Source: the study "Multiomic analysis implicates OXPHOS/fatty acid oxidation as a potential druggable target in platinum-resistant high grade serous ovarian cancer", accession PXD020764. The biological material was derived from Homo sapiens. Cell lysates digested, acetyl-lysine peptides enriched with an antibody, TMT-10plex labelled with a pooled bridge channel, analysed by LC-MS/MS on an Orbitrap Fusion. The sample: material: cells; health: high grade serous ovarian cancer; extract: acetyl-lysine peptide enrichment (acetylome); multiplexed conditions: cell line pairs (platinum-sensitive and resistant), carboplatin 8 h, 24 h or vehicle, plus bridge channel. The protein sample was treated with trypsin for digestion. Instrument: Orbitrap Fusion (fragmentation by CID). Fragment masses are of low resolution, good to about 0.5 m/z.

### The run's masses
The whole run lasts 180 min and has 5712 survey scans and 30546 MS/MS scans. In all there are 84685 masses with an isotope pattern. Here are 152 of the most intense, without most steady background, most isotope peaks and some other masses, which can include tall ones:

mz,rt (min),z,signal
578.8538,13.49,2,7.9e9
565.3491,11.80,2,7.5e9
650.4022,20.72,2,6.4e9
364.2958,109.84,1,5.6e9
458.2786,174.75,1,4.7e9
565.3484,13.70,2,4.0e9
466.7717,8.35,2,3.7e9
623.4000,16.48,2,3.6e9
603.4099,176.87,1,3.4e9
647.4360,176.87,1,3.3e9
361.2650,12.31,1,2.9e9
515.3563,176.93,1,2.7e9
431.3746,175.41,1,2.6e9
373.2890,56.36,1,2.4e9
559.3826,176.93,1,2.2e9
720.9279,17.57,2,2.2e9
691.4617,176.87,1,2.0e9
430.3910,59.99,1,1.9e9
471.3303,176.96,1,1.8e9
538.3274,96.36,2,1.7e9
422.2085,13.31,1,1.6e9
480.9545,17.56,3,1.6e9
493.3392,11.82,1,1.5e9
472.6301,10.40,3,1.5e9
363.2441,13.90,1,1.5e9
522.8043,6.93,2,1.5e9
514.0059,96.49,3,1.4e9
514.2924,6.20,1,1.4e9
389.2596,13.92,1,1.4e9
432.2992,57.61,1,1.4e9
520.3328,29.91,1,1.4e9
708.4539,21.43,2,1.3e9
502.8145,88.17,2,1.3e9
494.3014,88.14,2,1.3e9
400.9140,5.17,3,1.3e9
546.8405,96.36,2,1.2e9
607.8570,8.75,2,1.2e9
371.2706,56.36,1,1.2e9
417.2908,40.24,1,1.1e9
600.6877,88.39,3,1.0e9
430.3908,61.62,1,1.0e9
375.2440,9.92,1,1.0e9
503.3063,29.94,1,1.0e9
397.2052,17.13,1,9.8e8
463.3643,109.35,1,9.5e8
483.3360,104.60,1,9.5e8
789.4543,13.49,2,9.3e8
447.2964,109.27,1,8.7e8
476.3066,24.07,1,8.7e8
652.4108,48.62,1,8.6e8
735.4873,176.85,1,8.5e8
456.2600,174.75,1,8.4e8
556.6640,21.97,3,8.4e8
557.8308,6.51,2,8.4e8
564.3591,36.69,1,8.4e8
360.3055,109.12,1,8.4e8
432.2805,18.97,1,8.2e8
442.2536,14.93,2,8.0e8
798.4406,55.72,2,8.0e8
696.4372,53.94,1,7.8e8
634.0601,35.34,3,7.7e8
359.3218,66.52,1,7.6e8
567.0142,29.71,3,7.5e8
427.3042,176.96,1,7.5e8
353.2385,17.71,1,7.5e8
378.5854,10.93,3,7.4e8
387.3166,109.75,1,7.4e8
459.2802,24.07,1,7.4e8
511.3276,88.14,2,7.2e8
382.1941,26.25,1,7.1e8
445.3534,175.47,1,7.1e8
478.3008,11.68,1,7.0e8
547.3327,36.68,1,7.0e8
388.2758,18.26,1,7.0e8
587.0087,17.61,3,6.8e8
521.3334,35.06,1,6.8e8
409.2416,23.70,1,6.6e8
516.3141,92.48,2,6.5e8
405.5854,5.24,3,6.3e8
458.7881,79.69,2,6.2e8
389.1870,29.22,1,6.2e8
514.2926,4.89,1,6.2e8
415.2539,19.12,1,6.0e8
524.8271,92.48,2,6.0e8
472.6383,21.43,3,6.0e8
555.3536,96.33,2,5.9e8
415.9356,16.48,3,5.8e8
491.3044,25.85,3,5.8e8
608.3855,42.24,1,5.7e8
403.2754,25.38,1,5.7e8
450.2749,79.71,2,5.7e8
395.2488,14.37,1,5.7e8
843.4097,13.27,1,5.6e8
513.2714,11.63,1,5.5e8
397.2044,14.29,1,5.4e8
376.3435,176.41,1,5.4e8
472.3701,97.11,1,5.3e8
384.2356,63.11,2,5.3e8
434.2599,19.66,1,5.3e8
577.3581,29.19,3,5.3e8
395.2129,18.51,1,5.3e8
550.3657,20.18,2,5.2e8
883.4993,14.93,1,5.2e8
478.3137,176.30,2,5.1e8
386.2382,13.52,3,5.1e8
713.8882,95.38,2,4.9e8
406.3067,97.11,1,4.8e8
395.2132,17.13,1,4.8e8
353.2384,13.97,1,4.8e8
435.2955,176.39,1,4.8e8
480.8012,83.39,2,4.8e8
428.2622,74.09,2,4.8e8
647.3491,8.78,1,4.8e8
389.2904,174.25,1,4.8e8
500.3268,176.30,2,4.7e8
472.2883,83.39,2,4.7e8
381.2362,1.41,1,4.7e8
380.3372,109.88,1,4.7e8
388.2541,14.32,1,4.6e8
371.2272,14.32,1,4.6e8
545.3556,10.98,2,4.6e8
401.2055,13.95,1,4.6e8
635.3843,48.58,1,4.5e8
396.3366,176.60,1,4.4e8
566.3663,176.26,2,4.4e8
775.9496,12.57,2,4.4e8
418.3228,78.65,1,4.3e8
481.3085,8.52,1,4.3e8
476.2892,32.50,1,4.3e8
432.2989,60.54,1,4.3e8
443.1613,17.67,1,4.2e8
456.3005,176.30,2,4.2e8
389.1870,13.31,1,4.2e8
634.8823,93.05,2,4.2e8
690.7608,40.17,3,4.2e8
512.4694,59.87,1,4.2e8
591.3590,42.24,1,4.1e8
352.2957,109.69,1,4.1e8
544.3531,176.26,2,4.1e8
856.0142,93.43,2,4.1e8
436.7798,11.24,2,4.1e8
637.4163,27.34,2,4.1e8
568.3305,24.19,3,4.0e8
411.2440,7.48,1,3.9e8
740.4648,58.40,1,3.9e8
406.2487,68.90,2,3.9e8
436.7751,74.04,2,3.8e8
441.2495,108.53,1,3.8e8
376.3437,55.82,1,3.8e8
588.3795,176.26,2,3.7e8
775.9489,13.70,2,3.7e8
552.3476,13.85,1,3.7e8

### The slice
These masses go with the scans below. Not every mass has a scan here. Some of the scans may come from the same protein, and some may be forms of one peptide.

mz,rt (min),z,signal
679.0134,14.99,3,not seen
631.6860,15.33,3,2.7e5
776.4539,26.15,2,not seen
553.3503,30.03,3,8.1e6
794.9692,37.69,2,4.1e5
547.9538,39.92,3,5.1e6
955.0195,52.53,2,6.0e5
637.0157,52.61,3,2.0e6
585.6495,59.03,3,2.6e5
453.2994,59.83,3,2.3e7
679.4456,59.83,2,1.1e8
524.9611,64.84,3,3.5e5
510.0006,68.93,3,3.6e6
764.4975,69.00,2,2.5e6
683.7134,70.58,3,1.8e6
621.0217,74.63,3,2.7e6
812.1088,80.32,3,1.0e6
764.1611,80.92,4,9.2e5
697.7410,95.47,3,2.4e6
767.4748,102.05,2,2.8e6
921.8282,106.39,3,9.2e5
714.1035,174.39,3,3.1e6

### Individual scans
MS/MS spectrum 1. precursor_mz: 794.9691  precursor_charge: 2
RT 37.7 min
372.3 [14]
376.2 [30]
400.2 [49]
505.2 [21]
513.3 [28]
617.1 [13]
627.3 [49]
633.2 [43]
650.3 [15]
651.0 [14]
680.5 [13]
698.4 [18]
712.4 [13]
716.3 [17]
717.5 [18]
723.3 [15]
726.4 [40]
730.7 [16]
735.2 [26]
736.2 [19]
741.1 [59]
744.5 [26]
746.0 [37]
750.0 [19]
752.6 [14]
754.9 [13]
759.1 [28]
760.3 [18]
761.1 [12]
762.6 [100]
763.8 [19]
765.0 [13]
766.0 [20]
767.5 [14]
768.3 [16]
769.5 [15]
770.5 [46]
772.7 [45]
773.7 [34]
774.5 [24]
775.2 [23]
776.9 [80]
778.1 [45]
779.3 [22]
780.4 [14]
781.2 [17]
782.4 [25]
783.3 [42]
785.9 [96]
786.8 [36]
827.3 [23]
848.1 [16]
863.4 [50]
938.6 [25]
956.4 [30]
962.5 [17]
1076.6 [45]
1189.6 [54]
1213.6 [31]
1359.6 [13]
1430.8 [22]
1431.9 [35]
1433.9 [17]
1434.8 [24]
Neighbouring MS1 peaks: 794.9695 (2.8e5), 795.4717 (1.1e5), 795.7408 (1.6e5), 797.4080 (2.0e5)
Peptide: [+229.1629]-K[+42.0106]LNVTEQEK[+229.1629]
Match probability: 99%
Not ruled out: none found
Protein: Alpha-enolase (ENO1, P06733)
Labelled peaks: 376.2 = y(1); 505.2 = y(2); 633.2 = y(3); 863.4 = y(5); 962.5 = y(6); 1076.6 = y(7); 1189.6 = y(8); 400.2 = b(1); 513.3 = b(2); 627.3 = b(3); 726.4 = b(4); 956.4 = b(6); 1213.6 = b(8); 372.3 = a(1); 698.4 = a(4); 785.9 = precursor-H2O(2+)

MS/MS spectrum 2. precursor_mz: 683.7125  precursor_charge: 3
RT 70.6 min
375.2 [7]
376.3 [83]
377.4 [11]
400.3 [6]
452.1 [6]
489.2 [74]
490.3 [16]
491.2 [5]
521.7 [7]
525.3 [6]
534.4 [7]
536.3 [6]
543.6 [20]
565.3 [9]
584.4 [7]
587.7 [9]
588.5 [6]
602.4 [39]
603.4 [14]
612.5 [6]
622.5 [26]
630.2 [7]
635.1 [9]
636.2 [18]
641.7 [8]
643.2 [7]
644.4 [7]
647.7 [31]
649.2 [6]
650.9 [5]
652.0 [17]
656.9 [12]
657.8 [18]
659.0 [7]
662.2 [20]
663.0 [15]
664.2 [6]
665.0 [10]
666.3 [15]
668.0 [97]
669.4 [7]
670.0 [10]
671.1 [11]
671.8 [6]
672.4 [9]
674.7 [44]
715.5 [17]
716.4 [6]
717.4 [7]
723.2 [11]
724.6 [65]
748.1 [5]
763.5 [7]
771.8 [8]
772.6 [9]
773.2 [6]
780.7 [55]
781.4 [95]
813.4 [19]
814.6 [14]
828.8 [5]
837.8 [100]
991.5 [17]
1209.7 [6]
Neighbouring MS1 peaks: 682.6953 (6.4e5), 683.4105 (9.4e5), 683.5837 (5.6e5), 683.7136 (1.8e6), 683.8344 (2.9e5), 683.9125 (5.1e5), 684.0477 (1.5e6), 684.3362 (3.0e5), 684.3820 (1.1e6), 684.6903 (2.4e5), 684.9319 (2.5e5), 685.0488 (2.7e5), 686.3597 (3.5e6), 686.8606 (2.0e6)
Peptide: [+229.1629]-AVNEK[+42.0106]SC[+57.0215]NC[+57.0215]LLLK[+229.1629]
Match probability: 99%
Not ruled out: none found
Protein: Alpha-enolase (ENO1, P06733)
Labelled peaks: 376.3 = y(1); 489.2 = y(2); 602.4 = y(3); 715.5 = y(4); 400.3 = b(2); 643.2 = b(4); 813.4 = b(5); 587.7 = b(8)(2+); 668.0 = b(9)(2+); 724.6 = b(10)(2+); 780.7 = b(11)(2+); 837.8 = b(12)(2+); 584.4 = y(3)-H2O; 521.7 = b(7)-H2O(2+); 771.8 = b(11)-H2O(2+); 377.4 = y(1) iso1; 490.3 = y(2) iso1; 603.4 = y(3) iso1; 716.4 = y(4) iso1

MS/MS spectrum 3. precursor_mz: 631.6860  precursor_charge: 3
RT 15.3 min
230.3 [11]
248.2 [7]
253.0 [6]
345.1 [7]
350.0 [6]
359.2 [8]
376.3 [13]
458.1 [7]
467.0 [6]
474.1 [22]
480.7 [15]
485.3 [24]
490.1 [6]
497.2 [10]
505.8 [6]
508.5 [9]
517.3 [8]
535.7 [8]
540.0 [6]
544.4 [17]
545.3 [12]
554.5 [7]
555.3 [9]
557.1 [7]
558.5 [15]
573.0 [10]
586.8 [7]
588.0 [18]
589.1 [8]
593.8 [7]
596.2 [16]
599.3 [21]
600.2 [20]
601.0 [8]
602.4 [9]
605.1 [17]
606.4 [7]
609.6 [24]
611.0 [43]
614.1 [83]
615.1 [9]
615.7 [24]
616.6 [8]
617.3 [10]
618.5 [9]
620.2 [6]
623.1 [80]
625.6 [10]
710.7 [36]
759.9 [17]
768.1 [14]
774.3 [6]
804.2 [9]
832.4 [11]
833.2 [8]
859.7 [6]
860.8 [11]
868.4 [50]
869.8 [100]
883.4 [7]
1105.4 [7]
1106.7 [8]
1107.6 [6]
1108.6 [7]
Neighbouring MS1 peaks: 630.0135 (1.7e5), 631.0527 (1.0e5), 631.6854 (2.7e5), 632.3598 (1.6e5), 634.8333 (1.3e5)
Peptide: [+229.1629]-EDK[+229.1629]EEEK[+42.0106]EK[+229.1629]
Match probability: 99%
Not ruled out: none found
Protein: Heat shock protein HSP 90-alpha (HSP90AA1, P07900) (or a close relative)
Labelled peaks: 376.3 = y(1); 710.7 = y(7)(2+); 768.1 = y(8)(2+); 480.7 = b(4)(2+); 474.1 = b(2) or y(7)(3+)

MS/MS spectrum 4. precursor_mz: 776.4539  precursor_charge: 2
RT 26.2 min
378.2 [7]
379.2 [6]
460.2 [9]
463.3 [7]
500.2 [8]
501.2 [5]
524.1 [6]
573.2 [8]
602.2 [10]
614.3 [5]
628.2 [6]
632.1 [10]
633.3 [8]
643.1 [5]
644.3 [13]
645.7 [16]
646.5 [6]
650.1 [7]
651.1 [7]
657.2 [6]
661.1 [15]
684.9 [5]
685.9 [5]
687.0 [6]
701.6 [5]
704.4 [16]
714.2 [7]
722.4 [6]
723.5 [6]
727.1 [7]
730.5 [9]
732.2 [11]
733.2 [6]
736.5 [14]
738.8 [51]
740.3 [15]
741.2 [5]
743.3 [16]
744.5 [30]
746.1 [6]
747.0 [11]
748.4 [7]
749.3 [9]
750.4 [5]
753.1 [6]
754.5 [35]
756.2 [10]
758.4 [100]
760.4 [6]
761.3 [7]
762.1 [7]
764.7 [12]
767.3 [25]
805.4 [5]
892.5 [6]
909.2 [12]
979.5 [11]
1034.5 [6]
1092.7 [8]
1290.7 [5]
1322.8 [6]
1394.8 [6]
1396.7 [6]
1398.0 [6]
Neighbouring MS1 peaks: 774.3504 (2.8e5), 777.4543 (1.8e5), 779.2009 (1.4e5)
Peptide: [+229.1629]-TELSSTAK[+42.0106]SK[+229.1629]
Match probability: 90%
Not ruled out: none found
Protein: Histone acetyltransferase KAT6B (KAT6B, Q8WYB5)
Labelled peaks: 463.3 = y(2); 704.4 = y(4); 805.4 = y(5); 892.5 = y(6); 979.5 = y(7); 1092.7 = y(8); 460.2 = b(2); 573.2 = b(3); 767.3 = precursor-H2O(2+)

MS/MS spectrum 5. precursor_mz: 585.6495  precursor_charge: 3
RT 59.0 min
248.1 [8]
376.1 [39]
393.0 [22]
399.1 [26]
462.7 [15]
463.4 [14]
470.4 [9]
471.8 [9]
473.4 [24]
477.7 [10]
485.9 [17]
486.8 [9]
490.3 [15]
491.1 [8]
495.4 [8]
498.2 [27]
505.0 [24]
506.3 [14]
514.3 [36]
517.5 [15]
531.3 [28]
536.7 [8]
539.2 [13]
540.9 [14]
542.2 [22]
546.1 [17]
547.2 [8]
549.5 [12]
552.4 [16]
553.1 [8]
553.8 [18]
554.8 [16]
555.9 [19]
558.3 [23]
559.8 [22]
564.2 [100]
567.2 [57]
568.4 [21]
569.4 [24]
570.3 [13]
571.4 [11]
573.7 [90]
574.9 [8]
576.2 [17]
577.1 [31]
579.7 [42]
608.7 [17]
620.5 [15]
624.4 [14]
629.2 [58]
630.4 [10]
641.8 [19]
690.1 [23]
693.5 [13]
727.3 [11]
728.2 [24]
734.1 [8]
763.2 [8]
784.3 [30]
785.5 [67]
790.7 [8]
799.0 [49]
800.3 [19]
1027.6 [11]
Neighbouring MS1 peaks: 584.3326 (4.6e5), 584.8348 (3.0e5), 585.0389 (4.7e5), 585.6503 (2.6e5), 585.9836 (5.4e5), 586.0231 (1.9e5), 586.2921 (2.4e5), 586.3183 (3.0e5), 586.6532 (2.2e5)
Peptide: [+229.1629]-LAQANGWGVMVSHR
Match probability: 99%
Not ruled out: none found
Protein: Alpha-enolase (ENO1, P06733)
Labelled peaks: 399.1 = y(3); 498.2 = y(4); 629.2 = y(5); 728.2 = y(6); 393.0 = y(7)(2+); 542.2 = b(3); 727.3 = b(5); 784.3 = b(6); 485.9 = b(7)(2+); 564.2 = b(9)(2+); 790.7 = b(13)(2+); 514.3 = b(8)(2+) or a(3); 579.7 = precursor-H2O(3+); 630.4 = y(5) iso1

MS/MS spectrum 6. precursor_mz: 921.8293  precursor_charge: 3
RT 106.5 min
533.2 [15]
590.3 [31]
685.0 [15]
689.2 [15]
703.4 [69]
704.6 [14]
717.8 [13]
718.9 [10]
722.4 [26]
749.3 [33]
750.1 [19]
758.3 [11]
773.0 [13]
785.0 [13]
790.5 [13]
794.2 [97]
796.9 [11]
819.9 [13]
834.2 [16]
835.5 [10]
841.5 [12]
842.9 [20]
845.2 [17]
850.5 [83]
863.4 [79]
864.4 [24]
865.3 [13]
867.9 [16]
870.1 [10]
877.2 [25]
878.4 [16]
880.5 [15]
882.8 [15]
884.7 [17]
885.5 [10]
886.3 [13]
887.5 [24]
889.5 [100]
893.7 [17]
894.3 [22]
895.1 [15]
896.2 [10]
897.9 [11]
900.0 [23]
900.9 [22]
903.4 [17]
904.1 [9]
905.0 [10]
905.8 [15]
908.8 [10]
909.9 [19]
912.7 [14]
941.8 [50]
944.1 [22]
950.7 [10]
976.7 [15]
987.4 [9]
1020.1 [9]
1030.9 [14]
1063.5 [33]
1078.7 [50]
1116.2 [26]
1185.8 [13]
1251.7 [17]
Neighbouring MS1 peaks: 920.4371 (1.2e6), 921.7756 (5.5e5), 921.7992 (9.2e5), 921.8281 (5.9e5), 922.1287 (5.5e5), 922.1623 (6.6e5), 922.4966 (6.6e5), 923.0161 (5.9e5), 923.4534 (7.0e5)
Peptide: [+229.1629]-TQETLSQAGQK[+42.0106]TSAALSTVGSAISR
Match probability: 90%
Not ruled out: none found
Protein: Tumor protein D54 (TPD52L2, O43399)
Labelled peaks: 533.2 = y(5); 590.3 = y(6); 790.5 = y(8); 889.5 = b(6); 722.4 = b(11)(2+); 773.0 = b(12)(2+); 887.5 = b(15)(2+); 944.1 = b(16)(2+); 987.4 = b(17)(2+); 1116.2 = b(20)(2+); 1251.7 = b(23)(2+); 1078.7 = b(19)-H2O(2+); 689.2 = b(4) or y(7)

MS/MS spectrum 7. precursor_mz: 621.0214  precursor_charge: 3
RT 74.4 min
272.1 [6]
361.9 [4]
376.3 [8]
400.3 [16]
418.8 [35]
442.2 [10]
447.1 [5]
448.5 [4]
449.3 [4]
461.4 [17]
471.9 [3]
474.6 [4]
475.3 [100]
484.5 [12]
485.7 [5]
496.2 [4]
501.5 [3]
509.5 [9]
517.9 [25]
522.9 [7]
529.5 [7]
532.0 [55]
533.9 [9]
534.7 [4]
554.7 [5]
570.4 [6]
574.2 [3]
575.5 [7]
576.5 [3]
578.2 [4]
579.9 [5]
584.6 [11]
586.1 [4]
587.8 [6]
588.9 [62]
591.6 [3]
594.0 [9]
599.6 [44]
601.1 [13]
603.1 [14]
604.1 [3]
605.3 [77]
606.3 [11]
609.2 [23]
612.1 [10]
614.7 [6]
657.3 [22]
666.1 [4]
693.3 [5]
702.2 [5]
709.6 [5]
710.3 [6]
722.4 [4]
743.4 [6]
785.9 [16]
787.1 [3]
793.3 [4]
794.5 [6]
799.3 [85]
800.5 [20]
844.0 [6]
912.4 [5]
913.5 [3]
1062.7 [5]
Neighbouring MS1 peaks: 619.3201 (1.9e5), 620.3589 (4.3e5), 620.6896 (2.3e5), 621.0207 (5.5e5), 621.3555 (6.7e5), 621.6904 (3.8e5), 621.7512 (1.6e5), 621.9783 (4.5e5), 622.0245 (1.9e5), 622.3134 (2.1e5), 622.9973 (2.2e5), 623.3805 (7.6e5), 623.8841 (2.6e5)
Peptide: [+229.1629]-ELHINLIPNK[+42.0106]QDR
Match probability: 99%
Not ruled out: none found
Protein: Heat shock protein HSP 90-alpha (HSP90AA1, P07900)
Labelled peaks: 799.3 = y(6); 912.4 = y(7); 609.2 = b(3); 418.8 = b(5)(2+); 475.3 = b(6)(2+); 1062.7 = b(7); 532.0 = b(7)(2+); 844.0 = b(12)(2+); 272.1 = y(2)-H2O; 400.3 = y(6)(2+) or y(3)-H2O; 913.5 = y(7) iso1

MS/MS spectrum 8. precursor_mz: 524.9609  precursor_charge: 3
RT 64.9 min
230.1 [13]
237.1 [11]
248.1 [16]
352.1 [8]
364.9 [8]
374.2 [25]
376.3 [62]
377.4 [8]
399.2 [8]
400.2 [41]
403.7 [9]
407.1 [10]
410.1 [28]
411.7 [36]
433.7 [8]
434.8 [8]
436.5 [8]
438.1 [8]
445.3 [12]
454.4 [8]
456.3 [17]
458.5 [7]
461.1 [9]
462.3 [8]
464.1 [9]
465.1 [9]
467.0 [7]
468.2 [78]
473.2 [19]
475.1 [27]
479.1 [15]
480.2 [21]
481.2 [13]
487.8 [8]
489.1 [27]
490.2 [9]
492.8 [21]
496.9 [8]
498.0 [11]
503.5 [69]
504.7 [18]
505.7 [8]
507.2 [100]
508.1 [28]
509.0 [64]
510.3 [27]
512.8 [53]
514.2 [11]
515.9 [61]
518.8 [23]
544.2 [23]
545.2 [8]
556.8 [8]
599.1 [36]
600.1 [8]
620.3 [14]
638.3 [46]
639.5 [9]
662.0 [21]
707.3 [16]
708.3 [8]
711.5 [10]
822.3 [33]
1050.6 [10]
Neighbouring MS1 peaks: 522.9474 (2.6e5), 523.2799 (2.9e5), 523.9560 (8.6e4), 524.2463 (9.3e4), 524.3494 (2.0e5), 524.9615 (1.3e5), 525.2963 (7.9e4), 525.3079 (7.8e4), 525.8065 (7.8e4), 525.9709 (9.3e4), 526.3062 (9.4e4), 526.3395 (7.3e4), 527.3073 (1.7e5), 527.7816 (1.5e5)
Peptide: [+229.1629]-SGK[+42.0106]YDLDFK[+229.1629]
Match probability: 99%
Not ruled out: none found
Protein: Alpha-enolase (ENO1, P06733)
Labelled peaks: 638.3 = y(3); 433.7 = y(5)(2+); 374.2 = b(2); 544.2 = b(3); 707.3 = b(4); 822.3 = b(5); 411.7 = b(5)(2+); 468.2 = b(6)(2+); 1050.6 = b(7); 599.1 = b(8)(2+); 376.3 = y(1) or y(4)(2+); 545.2 = b(3) iso1; 639.5 = y(3) iso1; 708.3 = b(4) iso1

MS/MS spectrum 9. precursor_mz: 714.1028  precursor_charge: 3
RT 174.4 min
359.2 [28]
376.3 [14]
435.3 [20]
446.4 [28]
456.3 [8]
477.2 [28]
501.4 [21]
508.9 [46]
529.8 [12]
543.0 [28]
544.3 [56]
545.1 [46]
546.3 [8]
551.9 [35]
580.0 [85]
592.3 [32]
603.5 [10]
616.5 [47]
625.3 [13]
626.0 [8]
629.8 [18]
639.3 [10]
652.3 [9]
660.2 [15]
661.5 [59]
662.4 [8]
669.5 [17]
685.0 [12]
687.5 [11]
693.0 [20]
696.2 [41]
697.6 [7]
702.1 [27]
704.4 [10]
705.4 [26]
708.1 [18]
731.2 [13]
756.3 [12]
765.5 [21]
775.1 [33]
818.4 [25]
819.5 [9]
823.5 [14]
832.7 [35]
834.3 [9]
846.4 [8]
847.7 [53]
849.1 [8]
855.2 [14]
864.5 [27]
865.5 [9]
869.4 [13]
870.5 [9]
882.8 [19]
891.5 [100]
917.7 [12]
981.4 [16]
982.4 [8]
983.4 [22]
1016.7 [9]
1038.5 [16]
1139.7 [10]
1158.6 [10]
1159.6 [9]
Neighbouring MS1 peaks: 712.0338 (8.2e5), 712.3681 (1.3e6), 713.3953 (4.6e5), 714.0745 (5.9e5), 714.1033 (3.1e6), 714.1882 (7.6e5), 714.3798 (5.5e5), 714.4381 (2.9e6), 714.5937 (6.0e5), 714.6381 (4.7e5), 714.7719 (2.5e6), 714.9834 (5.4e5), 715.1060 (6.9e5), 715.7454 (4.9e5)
Peptide: [+229.1629]-LLPVLVHTFWIDTK[+229.1629]
Match probability: 99%
Not ruled out: none found
Protein: Metaxin-1 (MTX1, Q13505)
Labelled peaks: 376.3 = y(1); 477.2 = y(2); 592.3 = y(3); 705.4 = y(4); 891.5 = y(5); 446.4 = y(5)(2+); 1038.5 = y(6); 1139.7 = y(7); 639.3 = y(8)(2+); 456.3 = b(2); 765.5 = b(5); 864.5 = b(6); 501.4 = b(7)(2+); 551.9 = b(8)(2+); 625.3 = b(9)(2+); 775.1 = b(11)(2+); 832.7 = b(12)(2+); 543.0 = b(8)-H2O(2+); 616.5 = b(9)-H2O(2+); 823.5 = b(12)-H2O(2+); 708.1 = precursor-H2O(3+); 865.5 = b(6) iso1

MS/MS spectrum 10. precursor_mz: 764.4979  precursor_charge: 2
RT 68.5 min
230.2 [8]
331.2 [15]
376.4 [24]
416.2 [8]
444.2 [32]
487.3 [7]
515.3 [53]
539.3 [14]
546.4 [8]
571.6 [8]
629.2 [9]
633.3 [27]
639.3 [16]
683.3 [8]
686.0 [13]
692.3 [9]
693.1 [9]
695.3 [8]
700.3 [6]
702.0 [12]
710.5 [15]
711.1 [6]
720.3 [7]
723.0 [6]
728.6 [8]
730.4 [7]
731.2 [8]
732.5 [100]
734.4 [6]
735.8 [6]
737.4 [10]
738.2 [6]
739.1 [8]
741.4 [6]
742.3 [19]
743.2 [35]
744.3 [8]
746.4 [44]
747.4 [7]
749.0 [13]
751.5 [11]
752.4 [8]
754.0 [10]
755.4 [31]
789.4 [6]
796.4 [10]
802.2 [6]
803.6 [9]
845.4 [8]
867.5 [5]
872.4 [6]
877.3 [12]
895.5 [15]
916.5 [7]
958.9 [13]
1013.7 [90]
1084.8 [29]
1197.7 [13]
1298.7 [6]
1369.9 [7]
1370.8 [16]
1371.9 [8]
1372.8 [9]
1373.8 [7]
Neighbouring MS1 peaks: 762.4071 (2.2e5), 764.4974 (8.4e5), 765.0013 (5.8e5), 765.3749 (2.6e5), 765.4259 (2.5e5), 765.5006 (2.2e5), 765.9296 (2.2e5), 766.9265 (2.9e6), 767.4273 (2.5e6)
Peptide: [+229.1629]-TIAPALVSK[+42.0106]K[+229.1629]
Match probability: 99%
Not ruled out: none found
Protein: Alpha-enolase (ENO1, P06733)
Labelled peaks: 546.4 = y(2); 633.3 = y(3); 732.5 = y(4); 845.4 = y(5); 916.5 = y(6); 1013.7 = y(7); 1084.8 = y(8); 1197.7 = y(9); 331.2 = b(1); 444.2 = b(2); 515.3 = b(3); 683.3 = b(5); 796.4 = b(6); 895.5 = b(7); 416.2 = a(2); 487.3 = a(3); 867.5 = a(7); 755.4 = precursor-H2O(2+)

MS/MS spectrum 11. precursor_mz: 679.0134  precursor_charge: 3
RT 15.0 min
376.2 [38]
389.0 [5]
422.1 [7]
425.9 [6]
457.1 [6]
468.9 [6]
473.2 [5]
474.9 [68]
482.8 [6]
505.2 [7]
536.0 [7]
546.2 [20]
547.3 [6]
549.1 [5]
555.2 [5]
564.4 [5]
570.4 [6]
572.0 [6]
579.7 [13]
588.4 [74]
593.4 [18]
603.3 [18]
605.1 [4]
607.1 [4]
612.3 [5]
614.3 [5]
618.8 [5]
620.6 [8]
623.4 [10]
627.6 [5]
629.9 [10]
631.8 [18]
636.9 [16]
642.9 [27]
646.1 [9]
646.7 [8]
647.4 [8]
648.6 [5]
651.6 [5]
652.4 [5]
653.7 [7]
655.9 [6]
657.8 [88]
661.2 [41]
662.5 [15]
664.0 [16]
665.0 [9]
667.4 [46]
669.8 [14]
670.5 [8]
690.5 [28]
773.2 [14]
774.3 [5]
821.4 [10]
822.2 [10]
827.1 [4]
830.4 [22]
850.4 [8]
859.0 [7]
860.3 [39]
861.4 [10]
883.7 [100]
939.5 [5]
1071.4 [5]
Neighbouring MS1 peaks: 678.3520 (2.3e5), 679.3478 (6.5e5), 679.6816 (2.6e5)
Peptide: [+229.1629]-AGVNSDSPNNC[+57.0215]SGK[+42.0106]K[+229.1629]
Match probability: 99%
Not ruled out: none found
Protein: Lysine-specific demethylase 3A (KDM3A, Q9Y4C1)
Labelled peaks: 376.2 = y(1); 546.2 = y(2); 603.3 = y(3); 850.4 = y(5); 588.4 = y(8)(2+); 631.8 = y(9)(2+); 457.1 = b(3); 773.2 = b(6); 860.3 = b(7); 1071.4 = b(9); 593.4 = b(10)(2+); 821.4 = b(14)-H2O(2+); 830.4 = b(14)(2+) or y(13)-H2O(2+); 547.3 = y(2) iso1; 774.3 = b(6) iso1; 861.4 = b(7) iso1

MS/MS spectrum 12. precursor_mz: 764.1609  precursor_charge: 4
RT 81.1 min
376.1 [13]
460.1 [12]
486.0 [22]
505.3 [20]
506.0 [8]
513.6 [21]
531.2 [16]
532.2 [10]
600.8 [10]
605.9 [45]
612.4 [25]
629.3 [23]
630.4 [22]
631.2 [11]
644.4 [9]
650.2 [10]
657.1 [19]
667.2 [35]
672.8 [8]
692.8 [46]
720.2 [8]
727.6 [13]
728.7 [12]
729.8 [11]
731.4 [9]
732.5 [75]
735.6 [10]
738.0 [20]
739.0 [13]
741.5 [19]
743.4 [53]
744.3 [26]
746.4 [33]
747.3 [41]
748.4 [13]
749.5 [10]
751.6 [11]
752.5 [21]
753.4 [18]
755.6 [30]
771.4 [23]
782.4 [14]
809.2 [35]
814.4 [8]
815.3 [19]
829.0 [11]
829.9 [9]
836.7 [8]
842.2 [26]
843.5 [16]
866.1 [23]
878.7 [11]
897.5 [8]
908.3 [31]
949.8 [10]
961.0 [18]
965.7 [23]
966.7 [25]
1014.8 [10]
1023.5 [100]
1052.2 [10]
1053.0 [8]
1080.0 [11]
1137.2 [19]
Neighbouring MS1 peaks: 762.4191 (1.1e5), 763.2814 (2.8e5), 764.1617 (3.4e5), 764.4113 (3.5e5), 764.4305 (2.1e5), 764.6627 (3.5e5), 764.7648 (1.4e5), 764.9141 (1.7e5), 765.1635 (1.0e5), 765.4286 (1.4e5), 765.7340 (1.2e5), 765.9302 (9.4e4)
Peptide: [+229.1629]-AVIVK[+42.0106]NIDDGTSDRPYSHALVAGIDR
Match probability: 99%
Not ruled out: none found
Protein: Large ribosomal subunit protein eL27 (RPL27, P61353)
Labelled peaks: 460.1 = y(4); 531.2 = y(5); 743.4 = y(7); 814.4 = y(8); 829.0 = y(15)(2+); 908.3 = y(17)(2+); 605.9 = y(17)(3+); 965.7 = y(18)(2+); 720.2 = y(20)(3+); 612.4 = b(4); 782.4 = b(5); 1052.2 = b(17)(2+); 747.3 = b(18)(3+); 744.3 = y(7) iso1

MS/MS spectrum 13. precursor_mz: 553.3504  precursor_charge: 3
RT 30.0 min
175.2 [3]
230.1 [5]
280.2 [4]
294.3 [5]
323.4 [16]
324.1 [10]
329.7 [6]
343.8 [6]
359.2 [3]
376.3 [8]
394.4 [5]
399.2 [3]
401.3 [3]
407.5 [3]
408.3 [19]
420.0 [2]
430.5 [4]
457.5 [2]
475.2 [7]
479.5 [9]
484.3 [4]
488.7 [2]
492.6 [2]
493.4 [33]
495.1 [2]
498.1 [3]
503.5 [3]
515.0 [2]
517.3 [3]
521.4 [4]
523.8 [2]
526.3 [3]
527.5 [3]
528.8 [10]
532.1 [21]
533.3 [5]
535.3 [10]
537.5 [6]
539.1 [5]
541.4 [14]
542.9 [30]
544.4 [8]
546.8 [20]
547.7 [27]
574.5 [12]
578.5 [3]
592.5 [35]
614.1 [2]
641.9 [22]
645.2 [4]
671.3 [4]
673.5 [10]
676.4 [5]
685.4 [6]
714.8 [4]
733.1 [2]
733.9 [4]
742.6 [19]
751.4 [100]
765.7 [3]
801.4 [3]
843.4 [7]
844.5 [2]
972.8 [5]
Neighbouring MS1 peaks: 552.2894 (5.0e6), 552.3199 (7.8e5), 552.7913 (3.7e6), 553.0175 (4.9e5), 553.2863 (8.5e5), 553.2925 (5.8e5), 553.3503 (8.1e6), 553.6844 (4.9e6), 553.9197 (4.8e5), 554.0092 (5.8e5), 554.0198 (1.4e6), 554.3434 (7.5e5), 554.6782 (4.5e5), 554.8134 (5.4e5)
Peptide: [+229.1629]-K[+229.1629]VEK[+42.0106]VVVSNR
Match probability: 99%
Not ruled out: none found
Protein: Heat shock protein HSP 90-alpha (HSP90AA1, P07900)
Labelled peaks: 175.2 = y(1); 376.3 = y(3); 475.2 = y(4); 574.5 = y(5); 673.5 = y(6); 843.4 = y(7); 408.3 = b(3)(2+); 493.4 = b(4)(2+); 542.9 = b(5)(2+); 592.5 = b(6)(2+); 641.9 = b(7)(2+); 742.6 = b(9)(2+); 547.7 = precursor-H2O(3+); 844.5 = y(7) iso1

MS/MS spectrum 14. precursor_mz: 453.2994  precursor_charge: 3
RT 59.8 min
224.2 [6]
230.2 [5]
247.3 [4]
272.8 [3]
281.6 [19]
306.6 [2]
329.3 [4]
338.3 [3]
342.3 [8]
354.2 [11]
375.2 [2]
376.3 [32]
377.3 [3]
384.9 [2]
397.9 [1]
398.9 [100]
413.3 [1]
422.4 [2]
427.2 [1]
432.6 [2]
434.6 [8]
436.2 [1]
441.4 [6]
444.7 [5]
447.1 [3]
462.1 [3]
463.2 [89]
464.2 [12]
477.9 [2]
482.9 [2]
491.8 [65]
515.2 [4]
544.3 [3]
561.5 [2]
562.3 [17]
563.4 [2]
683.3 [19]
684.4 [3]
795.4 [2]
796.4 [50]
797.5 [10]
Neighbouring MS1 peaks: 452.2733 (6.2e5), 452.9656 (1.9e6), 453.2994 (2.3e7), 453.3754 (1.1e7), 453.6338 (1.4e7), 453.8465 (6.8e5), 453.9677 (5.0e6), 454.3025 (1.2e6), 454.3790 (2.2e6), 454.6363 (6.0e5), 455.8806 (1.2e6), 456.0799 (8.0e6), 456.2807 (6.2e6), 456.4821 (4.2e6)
Relative to scan 10, this peptide measures about 170.10 Da lighter. Recurring here: that scan's b(3), b(5) and b(6). Shifted by that mass: scan 10's y(2) to 376.3 (y(1) here), y(3) to 463.2 (y(2) here), y(4) to 562.3 (y(3) here).
Peptide: [+229.1629]-TIAPALVSK[+229.1629]
Match probability: 99%
Not ruled out: none found
Protein: Alpha-enolase (ENO1, P06733)
Labelled peaks: 376.3 = y(1); 463.2 = y(2); 562.3 = y(3); 281.6 = y(3)(2+); 338.3 = y(4)(2+); 515.2 = b(3); 306.6 = b(4)(2+); 683.3 = b(5); 342.3 = b(5)(2+); 796.4 = b(6); 398.9 = b(6)(2+); 491.8 = b(8)(2+); 544.3 = y(3)-H2O; 329.3 = y(4)-H2O(2+); 482.9 = b(8)-H2O(2+); 377.3 = y(1) iso1; 464.2 = y(2) iso1; 563.4 = y(3) iso1; 684.4 = b(5) iso1; 797.5 = b(6) iso1

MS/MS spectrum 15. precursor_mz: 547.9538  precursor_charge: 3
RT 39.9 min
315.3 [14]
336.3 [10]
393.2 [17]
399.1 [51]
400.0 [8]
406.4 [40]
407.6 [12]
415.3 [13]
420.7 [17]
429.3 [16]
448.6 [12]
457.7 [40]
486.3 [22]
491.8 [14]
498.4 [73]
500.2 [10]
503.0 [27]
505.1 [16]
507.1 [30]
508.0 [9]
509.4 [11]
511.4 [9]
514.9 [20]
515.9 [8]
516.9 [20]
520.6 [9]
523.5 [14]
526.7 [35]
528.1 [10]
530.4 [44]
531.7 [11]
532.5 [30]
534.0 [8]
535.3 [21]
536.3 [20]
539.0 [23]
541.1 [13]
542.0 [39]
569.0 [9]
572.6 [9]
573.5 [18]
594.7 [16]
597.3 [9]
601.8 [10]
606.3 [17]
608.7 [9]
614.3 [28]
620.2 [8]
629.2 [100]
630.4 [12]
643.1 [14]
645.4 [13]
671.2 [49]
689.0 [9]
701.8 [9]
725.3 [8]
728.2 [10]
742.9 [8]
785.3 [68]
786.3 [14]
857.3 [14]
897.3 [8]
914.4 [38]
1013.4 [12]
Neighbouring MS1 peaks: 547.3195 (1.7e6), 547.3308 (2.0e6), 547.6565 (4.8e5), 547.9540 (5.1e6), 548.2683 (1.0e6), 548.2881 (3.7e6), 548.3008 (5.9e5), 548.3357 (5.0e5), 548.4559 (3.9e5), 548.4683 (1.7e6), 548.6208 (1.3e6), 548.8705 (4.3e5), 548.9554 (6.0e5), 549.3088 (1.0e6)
Against scan 5, the neutral mass is about 113.09 Da lighter. Recurring here: scan 5's y(3), y(5), y(6) and y(7)(2+). Moved by the same mass: scan 5's b(5) to 614.3 (b(4) here).
Peptide: [+229.1629]-AQANGWGVMVSHR
Match probability: 99%
Not ruled out: none found
Protein: Alpha-enolase (ENO1, P06733)
Labelled peaks: 399.1 = y(3); 629.2 = y(5); 728.2 = y(6); 785.3 = y(7); 393.2 = y(7)(2+); 486.3 = y(8)(2+); 514.9 = y(9)(2+); 500.2 = b(3); 614.3 = b(4); 857.3 = b(6); 914.4 = b(7); 457.7 = b(7)(2+); 1013.4 = b(8); 507.1 = b(8)(2+); 597.3 = b(4)-NH3; 725.3 = b(12)-H2O(2+); 429.3 = b(2) or b(6)(2+); 498.4 = b(8)-H2O(2+) or y(4); 671.2 = y(12)(2+) or b(5); 542.0 = precursor-H2O(3+); 400.0 = y(3) iso1; 630.4 = y(5) iso1; 786.3 = y(7) iso1

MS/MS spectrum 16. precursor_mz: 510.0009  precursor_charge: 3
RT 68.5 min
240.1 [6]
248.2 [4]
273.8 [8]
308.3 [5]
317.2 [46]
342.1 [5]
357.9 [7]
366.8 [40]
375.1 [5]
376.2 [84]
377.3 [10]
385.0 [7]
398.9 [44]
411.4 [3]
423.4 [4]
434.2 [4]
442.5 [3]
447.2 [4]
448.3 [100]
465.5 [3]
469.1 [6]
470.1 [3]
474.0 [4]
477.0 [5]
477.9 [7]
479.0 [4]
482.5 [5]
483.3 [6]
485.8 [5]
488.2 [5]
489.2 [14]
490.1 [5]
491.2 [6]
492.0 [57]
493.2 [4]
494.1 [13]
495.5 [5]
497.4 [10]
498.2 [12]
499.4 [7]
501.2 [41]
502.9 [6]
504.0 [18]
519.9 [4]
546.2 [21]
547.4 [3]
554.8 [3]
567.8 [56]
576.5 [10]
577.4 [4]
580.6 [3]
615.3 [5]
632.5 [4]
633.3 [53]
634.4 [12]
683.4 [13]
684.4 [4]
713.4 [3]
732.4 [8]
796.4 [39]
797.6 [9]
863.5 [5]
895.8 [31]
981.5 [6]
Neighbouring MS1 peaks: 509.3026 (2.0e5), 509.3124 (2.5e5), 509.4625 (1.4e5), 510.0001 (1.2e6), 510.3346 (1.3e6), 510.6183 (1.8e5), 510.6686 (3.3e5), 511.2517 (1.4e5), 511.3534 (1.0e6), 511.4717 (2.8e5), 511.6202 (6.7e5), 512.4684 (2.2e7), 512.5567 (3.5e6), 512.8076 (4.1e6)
Same neutral mass as scan 10, at another charge and at about the same time. The peaks in common include that scan's b(5), b(6), y(2), y(3) and y(4).
Peptide: [+229.1629]-TIAPALVSK[+42.0106]K[+229.1629]
Match probability: 99%
Not ruled out: none found
Protein: Alpha-enolase (ENO1, P06733)
Labelled peaks: 376.2 = y(1); 546.2 = y(2); 273.8 = y(2)(2+); 633.3 = y(3); 317.2 = y(3)(2+); 732.4 = y(4); 366.8 = y(4)(2+); 683.4 = b(5); 342.1 = b(5)(2+); 796.4 = b(6); 398.9 = b(6)(2+); 448.3 = b(7)(2+); 492.0 = b(8)(2+); 615.3 = y(3)-H2O; 567.8 = b(9)-H2O(2+); 498.2 = y(7)-H2O(2+) or b(3)-NH3; 504.0 = precursor-H2O(3+); 377.3 = y(1) iso1; 547.4 = y(2) iso1; 634.4 = y(3) iso1; 684.4 = b(5) iso1

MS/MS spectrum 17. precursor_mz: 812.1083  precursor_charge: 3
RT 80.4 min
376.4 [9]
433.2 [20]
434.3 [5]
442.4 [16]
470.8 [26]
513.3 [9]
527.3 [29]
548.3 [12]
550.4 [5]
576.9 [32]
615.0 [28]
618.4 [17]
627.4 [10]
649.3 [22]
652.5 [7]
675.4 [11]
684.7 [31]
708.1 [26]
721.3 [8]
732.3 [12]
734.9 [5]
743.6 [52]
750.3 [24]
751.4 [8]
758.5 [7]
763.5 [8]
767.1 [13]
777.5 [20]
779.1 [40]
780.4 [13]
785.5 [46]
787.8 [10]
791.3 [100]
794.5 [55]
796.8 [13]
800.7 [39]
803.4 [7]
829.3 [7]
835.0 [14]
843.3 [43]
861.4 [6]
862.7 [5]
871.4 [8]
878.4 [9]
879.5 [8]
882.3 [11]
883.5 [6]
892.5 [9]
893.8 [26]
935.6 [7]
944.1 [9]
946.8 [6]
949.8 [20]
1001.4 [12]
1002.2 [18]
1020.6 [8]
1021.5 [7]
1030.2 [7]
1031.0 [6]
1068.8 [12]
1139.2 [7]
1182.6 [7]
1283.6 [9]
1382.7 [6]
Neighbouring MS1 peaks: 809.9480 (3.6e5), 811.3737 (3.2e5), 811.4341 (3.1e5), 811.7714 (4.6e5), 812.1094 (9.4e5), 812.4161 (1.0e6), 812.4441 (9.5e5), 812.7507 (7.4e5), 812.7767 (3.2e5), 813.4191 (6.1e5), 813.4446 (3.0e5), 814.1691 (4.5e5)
Peptide: [+229.1629]-RSALQSINEWAAQTTDGK[+229.1629]
Match probability: 99%
Not ruled out: none found
Protein: Serpin H1 (SERPINH1, P50454)
Labelled peaks: 376.4 = y(1); 433.2 = y(2); 548.3 = y(3); 649.3 = y(4); 750.3 = y(5); 878.4 = y(6); 1020.6 = y(8); 785.5 = b(5); 550.4 = b(8)(2+); 615.0 = b(9)(2+); 708.1 = b(10)(2+); 743.6 = b(11)(2+); 779.1 = b(12)(2+); 843.3 = b(13)(2+); 893.8 = b(14)(2+); 944.1 = b(15)(2+); 1001.4 = b(16)(2+); 1030.2 = b(17)(2+); 732.3 = y(5)-H2O; 861.4 = y(6)-NH3; 527.3 = b(3)-NH3; 434.3 = y(2) iso1; 751.4 = y(5) iso1

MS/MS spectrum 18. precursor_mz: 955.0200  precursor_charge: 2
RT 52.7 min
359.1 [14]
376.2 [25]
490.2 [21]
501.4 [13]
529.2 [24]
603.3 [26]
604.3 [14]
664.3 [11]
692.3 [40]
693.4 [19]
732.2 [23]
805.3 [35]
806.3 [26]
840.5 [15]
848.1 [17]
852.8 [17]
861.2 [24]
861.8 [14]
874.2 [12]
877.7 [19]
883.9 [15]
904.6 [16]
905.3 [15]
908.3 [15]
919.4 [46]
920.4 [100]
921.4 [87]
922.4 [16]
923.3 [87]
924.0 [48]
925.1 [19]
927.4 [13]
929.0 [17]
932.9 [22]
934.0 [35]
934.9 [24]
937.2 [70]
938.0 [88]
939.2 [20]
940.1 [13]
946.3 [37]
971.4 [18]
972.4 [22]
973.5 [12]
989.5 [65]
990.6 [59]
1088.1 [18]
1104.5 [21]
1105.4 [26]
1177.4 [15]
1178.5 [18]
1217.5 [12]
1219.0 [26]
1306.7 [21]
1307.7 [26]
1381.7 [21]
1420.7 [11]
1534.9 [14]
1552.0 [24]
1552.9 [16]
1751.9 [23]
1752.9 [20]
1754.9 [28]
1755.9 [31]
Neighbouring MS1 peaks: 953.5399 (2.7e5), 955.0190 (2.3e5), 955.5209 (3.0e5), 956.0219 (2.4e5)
Peptide: [+229.1629]-EK[+42.0106]YIDQEELNK[+229.1629]
Match probability: 99%
Not ruled out: none found
Protein: Heat shock protein HSP 90-alpha (HSP90AA1, P07900) (or a close relative)
Labelled peaks: 376.2 = y(1); 490.2 = y(2); 603.3 = y(3); 732.2 = y(4); 989.5 = y(6); 1104.5 = y(7); 1217.5 = y(8); 359.1 = b(1); 529.2 = b(2); 692.3 = b(3); 805.3 = b(4); 920.4 = b(5); 1177.4 = b(7); 1306.7 = b(8); 972.4 = y(6)-NH3; 664.3 = a(3); 946.3 = precursor-H2O(2+); 693.4 = b(3) iso1; 973.5 = y(6)-NH3 iso1

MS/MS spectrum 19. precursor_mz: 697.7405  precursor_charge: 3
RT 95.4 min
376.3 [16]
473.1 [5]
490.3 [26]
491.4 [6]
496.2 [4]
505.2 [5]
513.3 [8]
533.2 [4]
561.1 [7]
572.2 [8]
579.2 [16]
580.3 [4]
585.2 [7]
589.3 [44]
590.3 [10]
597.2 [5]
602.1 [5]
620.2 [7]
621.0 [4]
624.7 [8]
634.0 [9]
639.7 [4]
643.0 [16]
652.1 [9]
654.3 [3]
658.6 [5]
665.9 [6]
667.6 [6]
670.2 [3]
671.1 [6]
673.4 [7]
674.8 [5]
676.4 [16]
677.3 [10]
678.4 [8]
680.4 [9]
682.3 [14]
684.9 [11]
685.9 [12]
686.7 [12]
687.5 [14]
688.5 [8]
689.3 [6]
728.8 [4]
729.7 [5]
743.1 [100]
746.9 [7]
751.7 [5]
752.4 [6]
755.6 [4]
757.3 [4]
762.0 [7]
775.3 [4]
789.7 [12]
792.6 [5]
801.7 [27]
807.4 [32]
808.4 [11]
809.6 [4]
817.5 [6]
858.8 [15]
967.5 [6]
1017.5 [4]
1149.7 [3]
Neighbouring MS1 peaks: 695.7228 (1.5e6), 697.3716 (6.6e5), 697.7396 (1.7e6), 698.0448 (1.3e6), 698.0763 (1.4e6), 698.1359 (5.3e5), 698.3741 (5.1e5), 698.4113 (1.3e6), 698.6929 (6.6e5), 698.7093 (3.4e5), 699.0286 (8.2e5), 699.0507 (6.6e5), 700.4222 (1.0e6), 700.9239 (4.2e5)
Peptide: [+229.1629]-YSVDIPLDK[+42.0106]TVVNK[+229.1629]
Match probability: 98%
Not ruled out: none found
Protein: Large ribosomal subunit protein eL27 (RPL27, P61353)
Labelled peaks: 376.3 = y(1); 490.3 = y(2); 589.3 = y(3); 579.2 = b(3); 807.4 = b(5); 1017.5 = b(7); 652.1 = b(9)(2+); 801.7 = b(12)(2+); 858.8 = b(13)(2+); 634.0 = y(9)-H2O(2+); 676.4 = b(4)-H2O; 743.1 = b(11)-H2O(2+); 643.0 = y(9)(2+) or b(9)-H2O(2+); 491.4 = y(2) iso1; 580.3 = b(3) iso1; 590.3 = y(3) iso1; 808.4 = b(5) iso1

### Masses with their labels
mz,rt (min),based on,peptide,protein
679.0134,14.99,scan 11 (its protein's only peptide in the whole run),[+229.1629]-AGVNSDSPNNC[+57.0215]SGK[+42.0106]K[+229.1629],KDM3A (rests on one peptide)
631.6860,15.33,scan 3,[+229.1629]-EDK[+229.1629]EEEK[+42.0106]EK[+229.1629],HSP90AA1 (or a close relative)
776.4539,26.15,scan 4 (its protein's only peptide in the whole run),[+229.1629]-TELSSTAK[+42.0106]SK[+229.1629],KAT6B (rests on one peptide)
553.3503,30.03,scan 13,[+229.1629]-K[+229.1629]VEK[+42.0106]VVVSNR,HSP90AA1
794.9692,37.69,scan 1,[+229.1629]-K[+42.0106]LNVTEQEK[+229.1629],ENO1
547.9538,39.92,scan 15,[+229.1629]-AQANGWGVMVSHR,ENO1
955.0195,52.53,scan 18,[+229.1629]-EK[+42.0106]YIDQEELNK[+229.1629],HSP90AA1 (or a close relative)
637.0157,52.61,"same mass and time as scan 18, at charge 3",[+229.1629]-EK[+42.0106]YIDQEELNK[+229.1629],HSP90AA1 (or a close relative)
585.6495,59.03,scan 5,[+229.1629]-LAQANGWGVMVSHR,ENO1
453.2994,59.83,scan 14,[+229.1629]-TIAPALVSK[+229.1629],ENO1
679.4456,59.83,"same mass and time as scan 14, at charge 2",[+229.1629]-TIAPALVSK[+229.1629],ENO1
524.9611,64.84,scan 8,[+229.1629]-SGK[+42.0106]YDLDFK[+229.1629],ENO1
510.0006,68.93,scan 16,[+229.1629]-TIAPALVSK[+42.0106]K[+229.1629],ENO1
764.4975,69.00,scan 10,[+229.1629]-TIAPALVSK[+42.0106]K[+229.1629],ENO1
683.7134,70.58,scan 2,[+229.1629]-AVNEK[+42.0106]SC[+57.0215]NC[+57.0215]LLLK[+229.1629],ENO1
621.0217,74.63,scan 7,[+229.1629]-ELHINLIPNK[+42.0106]QDR,HSP90AA1
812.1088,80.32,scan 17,[+229.1629]-RSALQSINEWAAQTTDGK[+229.1629],SERPINH1
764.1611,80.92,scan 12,[+229.1629]-AVIVK[+42.0106]NIDDGTSDRPYSHALVAGIDR,RPL27
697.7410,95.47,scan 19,[+229.1629]-YSVDIPLDK[+42.0106]TVVNK[+229.1629],RPL27
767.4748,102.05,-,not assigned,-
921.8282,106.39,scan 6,[+229.1629]-TQETLSQAGQK[+42.0106]TSAALSTVGSAISR,TPD52L2
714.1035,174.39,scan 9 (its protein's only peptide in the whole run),[+229.1629]-LLPVLVHTFWIDTK[+229.1629],MTX1 (rests on one peptide)

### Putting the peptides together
- Scans 1, 2, 5, 8, 10, 14, 15 and 16: 7 peptides of Alpha-enolase (ENO1, P06733). These scans cover residues 72-89, 254-262, 331-343 and 359-372 of its 434 residues.
- Scans 3, 7, 13 and 18: 4 peptides of Heat shock protein HSP 90-alpha (HSP90AA1, P07900). These scans cover residues 75-87, 239-247, 282-292 and 582-591 of its 732 residues. 2 of the peptides could also come from a close relative.
- Scans 12 and 19: 2 peptides of Large ribosomal subunit protein eL27 (RPL27, P61353). These scans cover residues 23-48 and 85-98 of its 136 residues.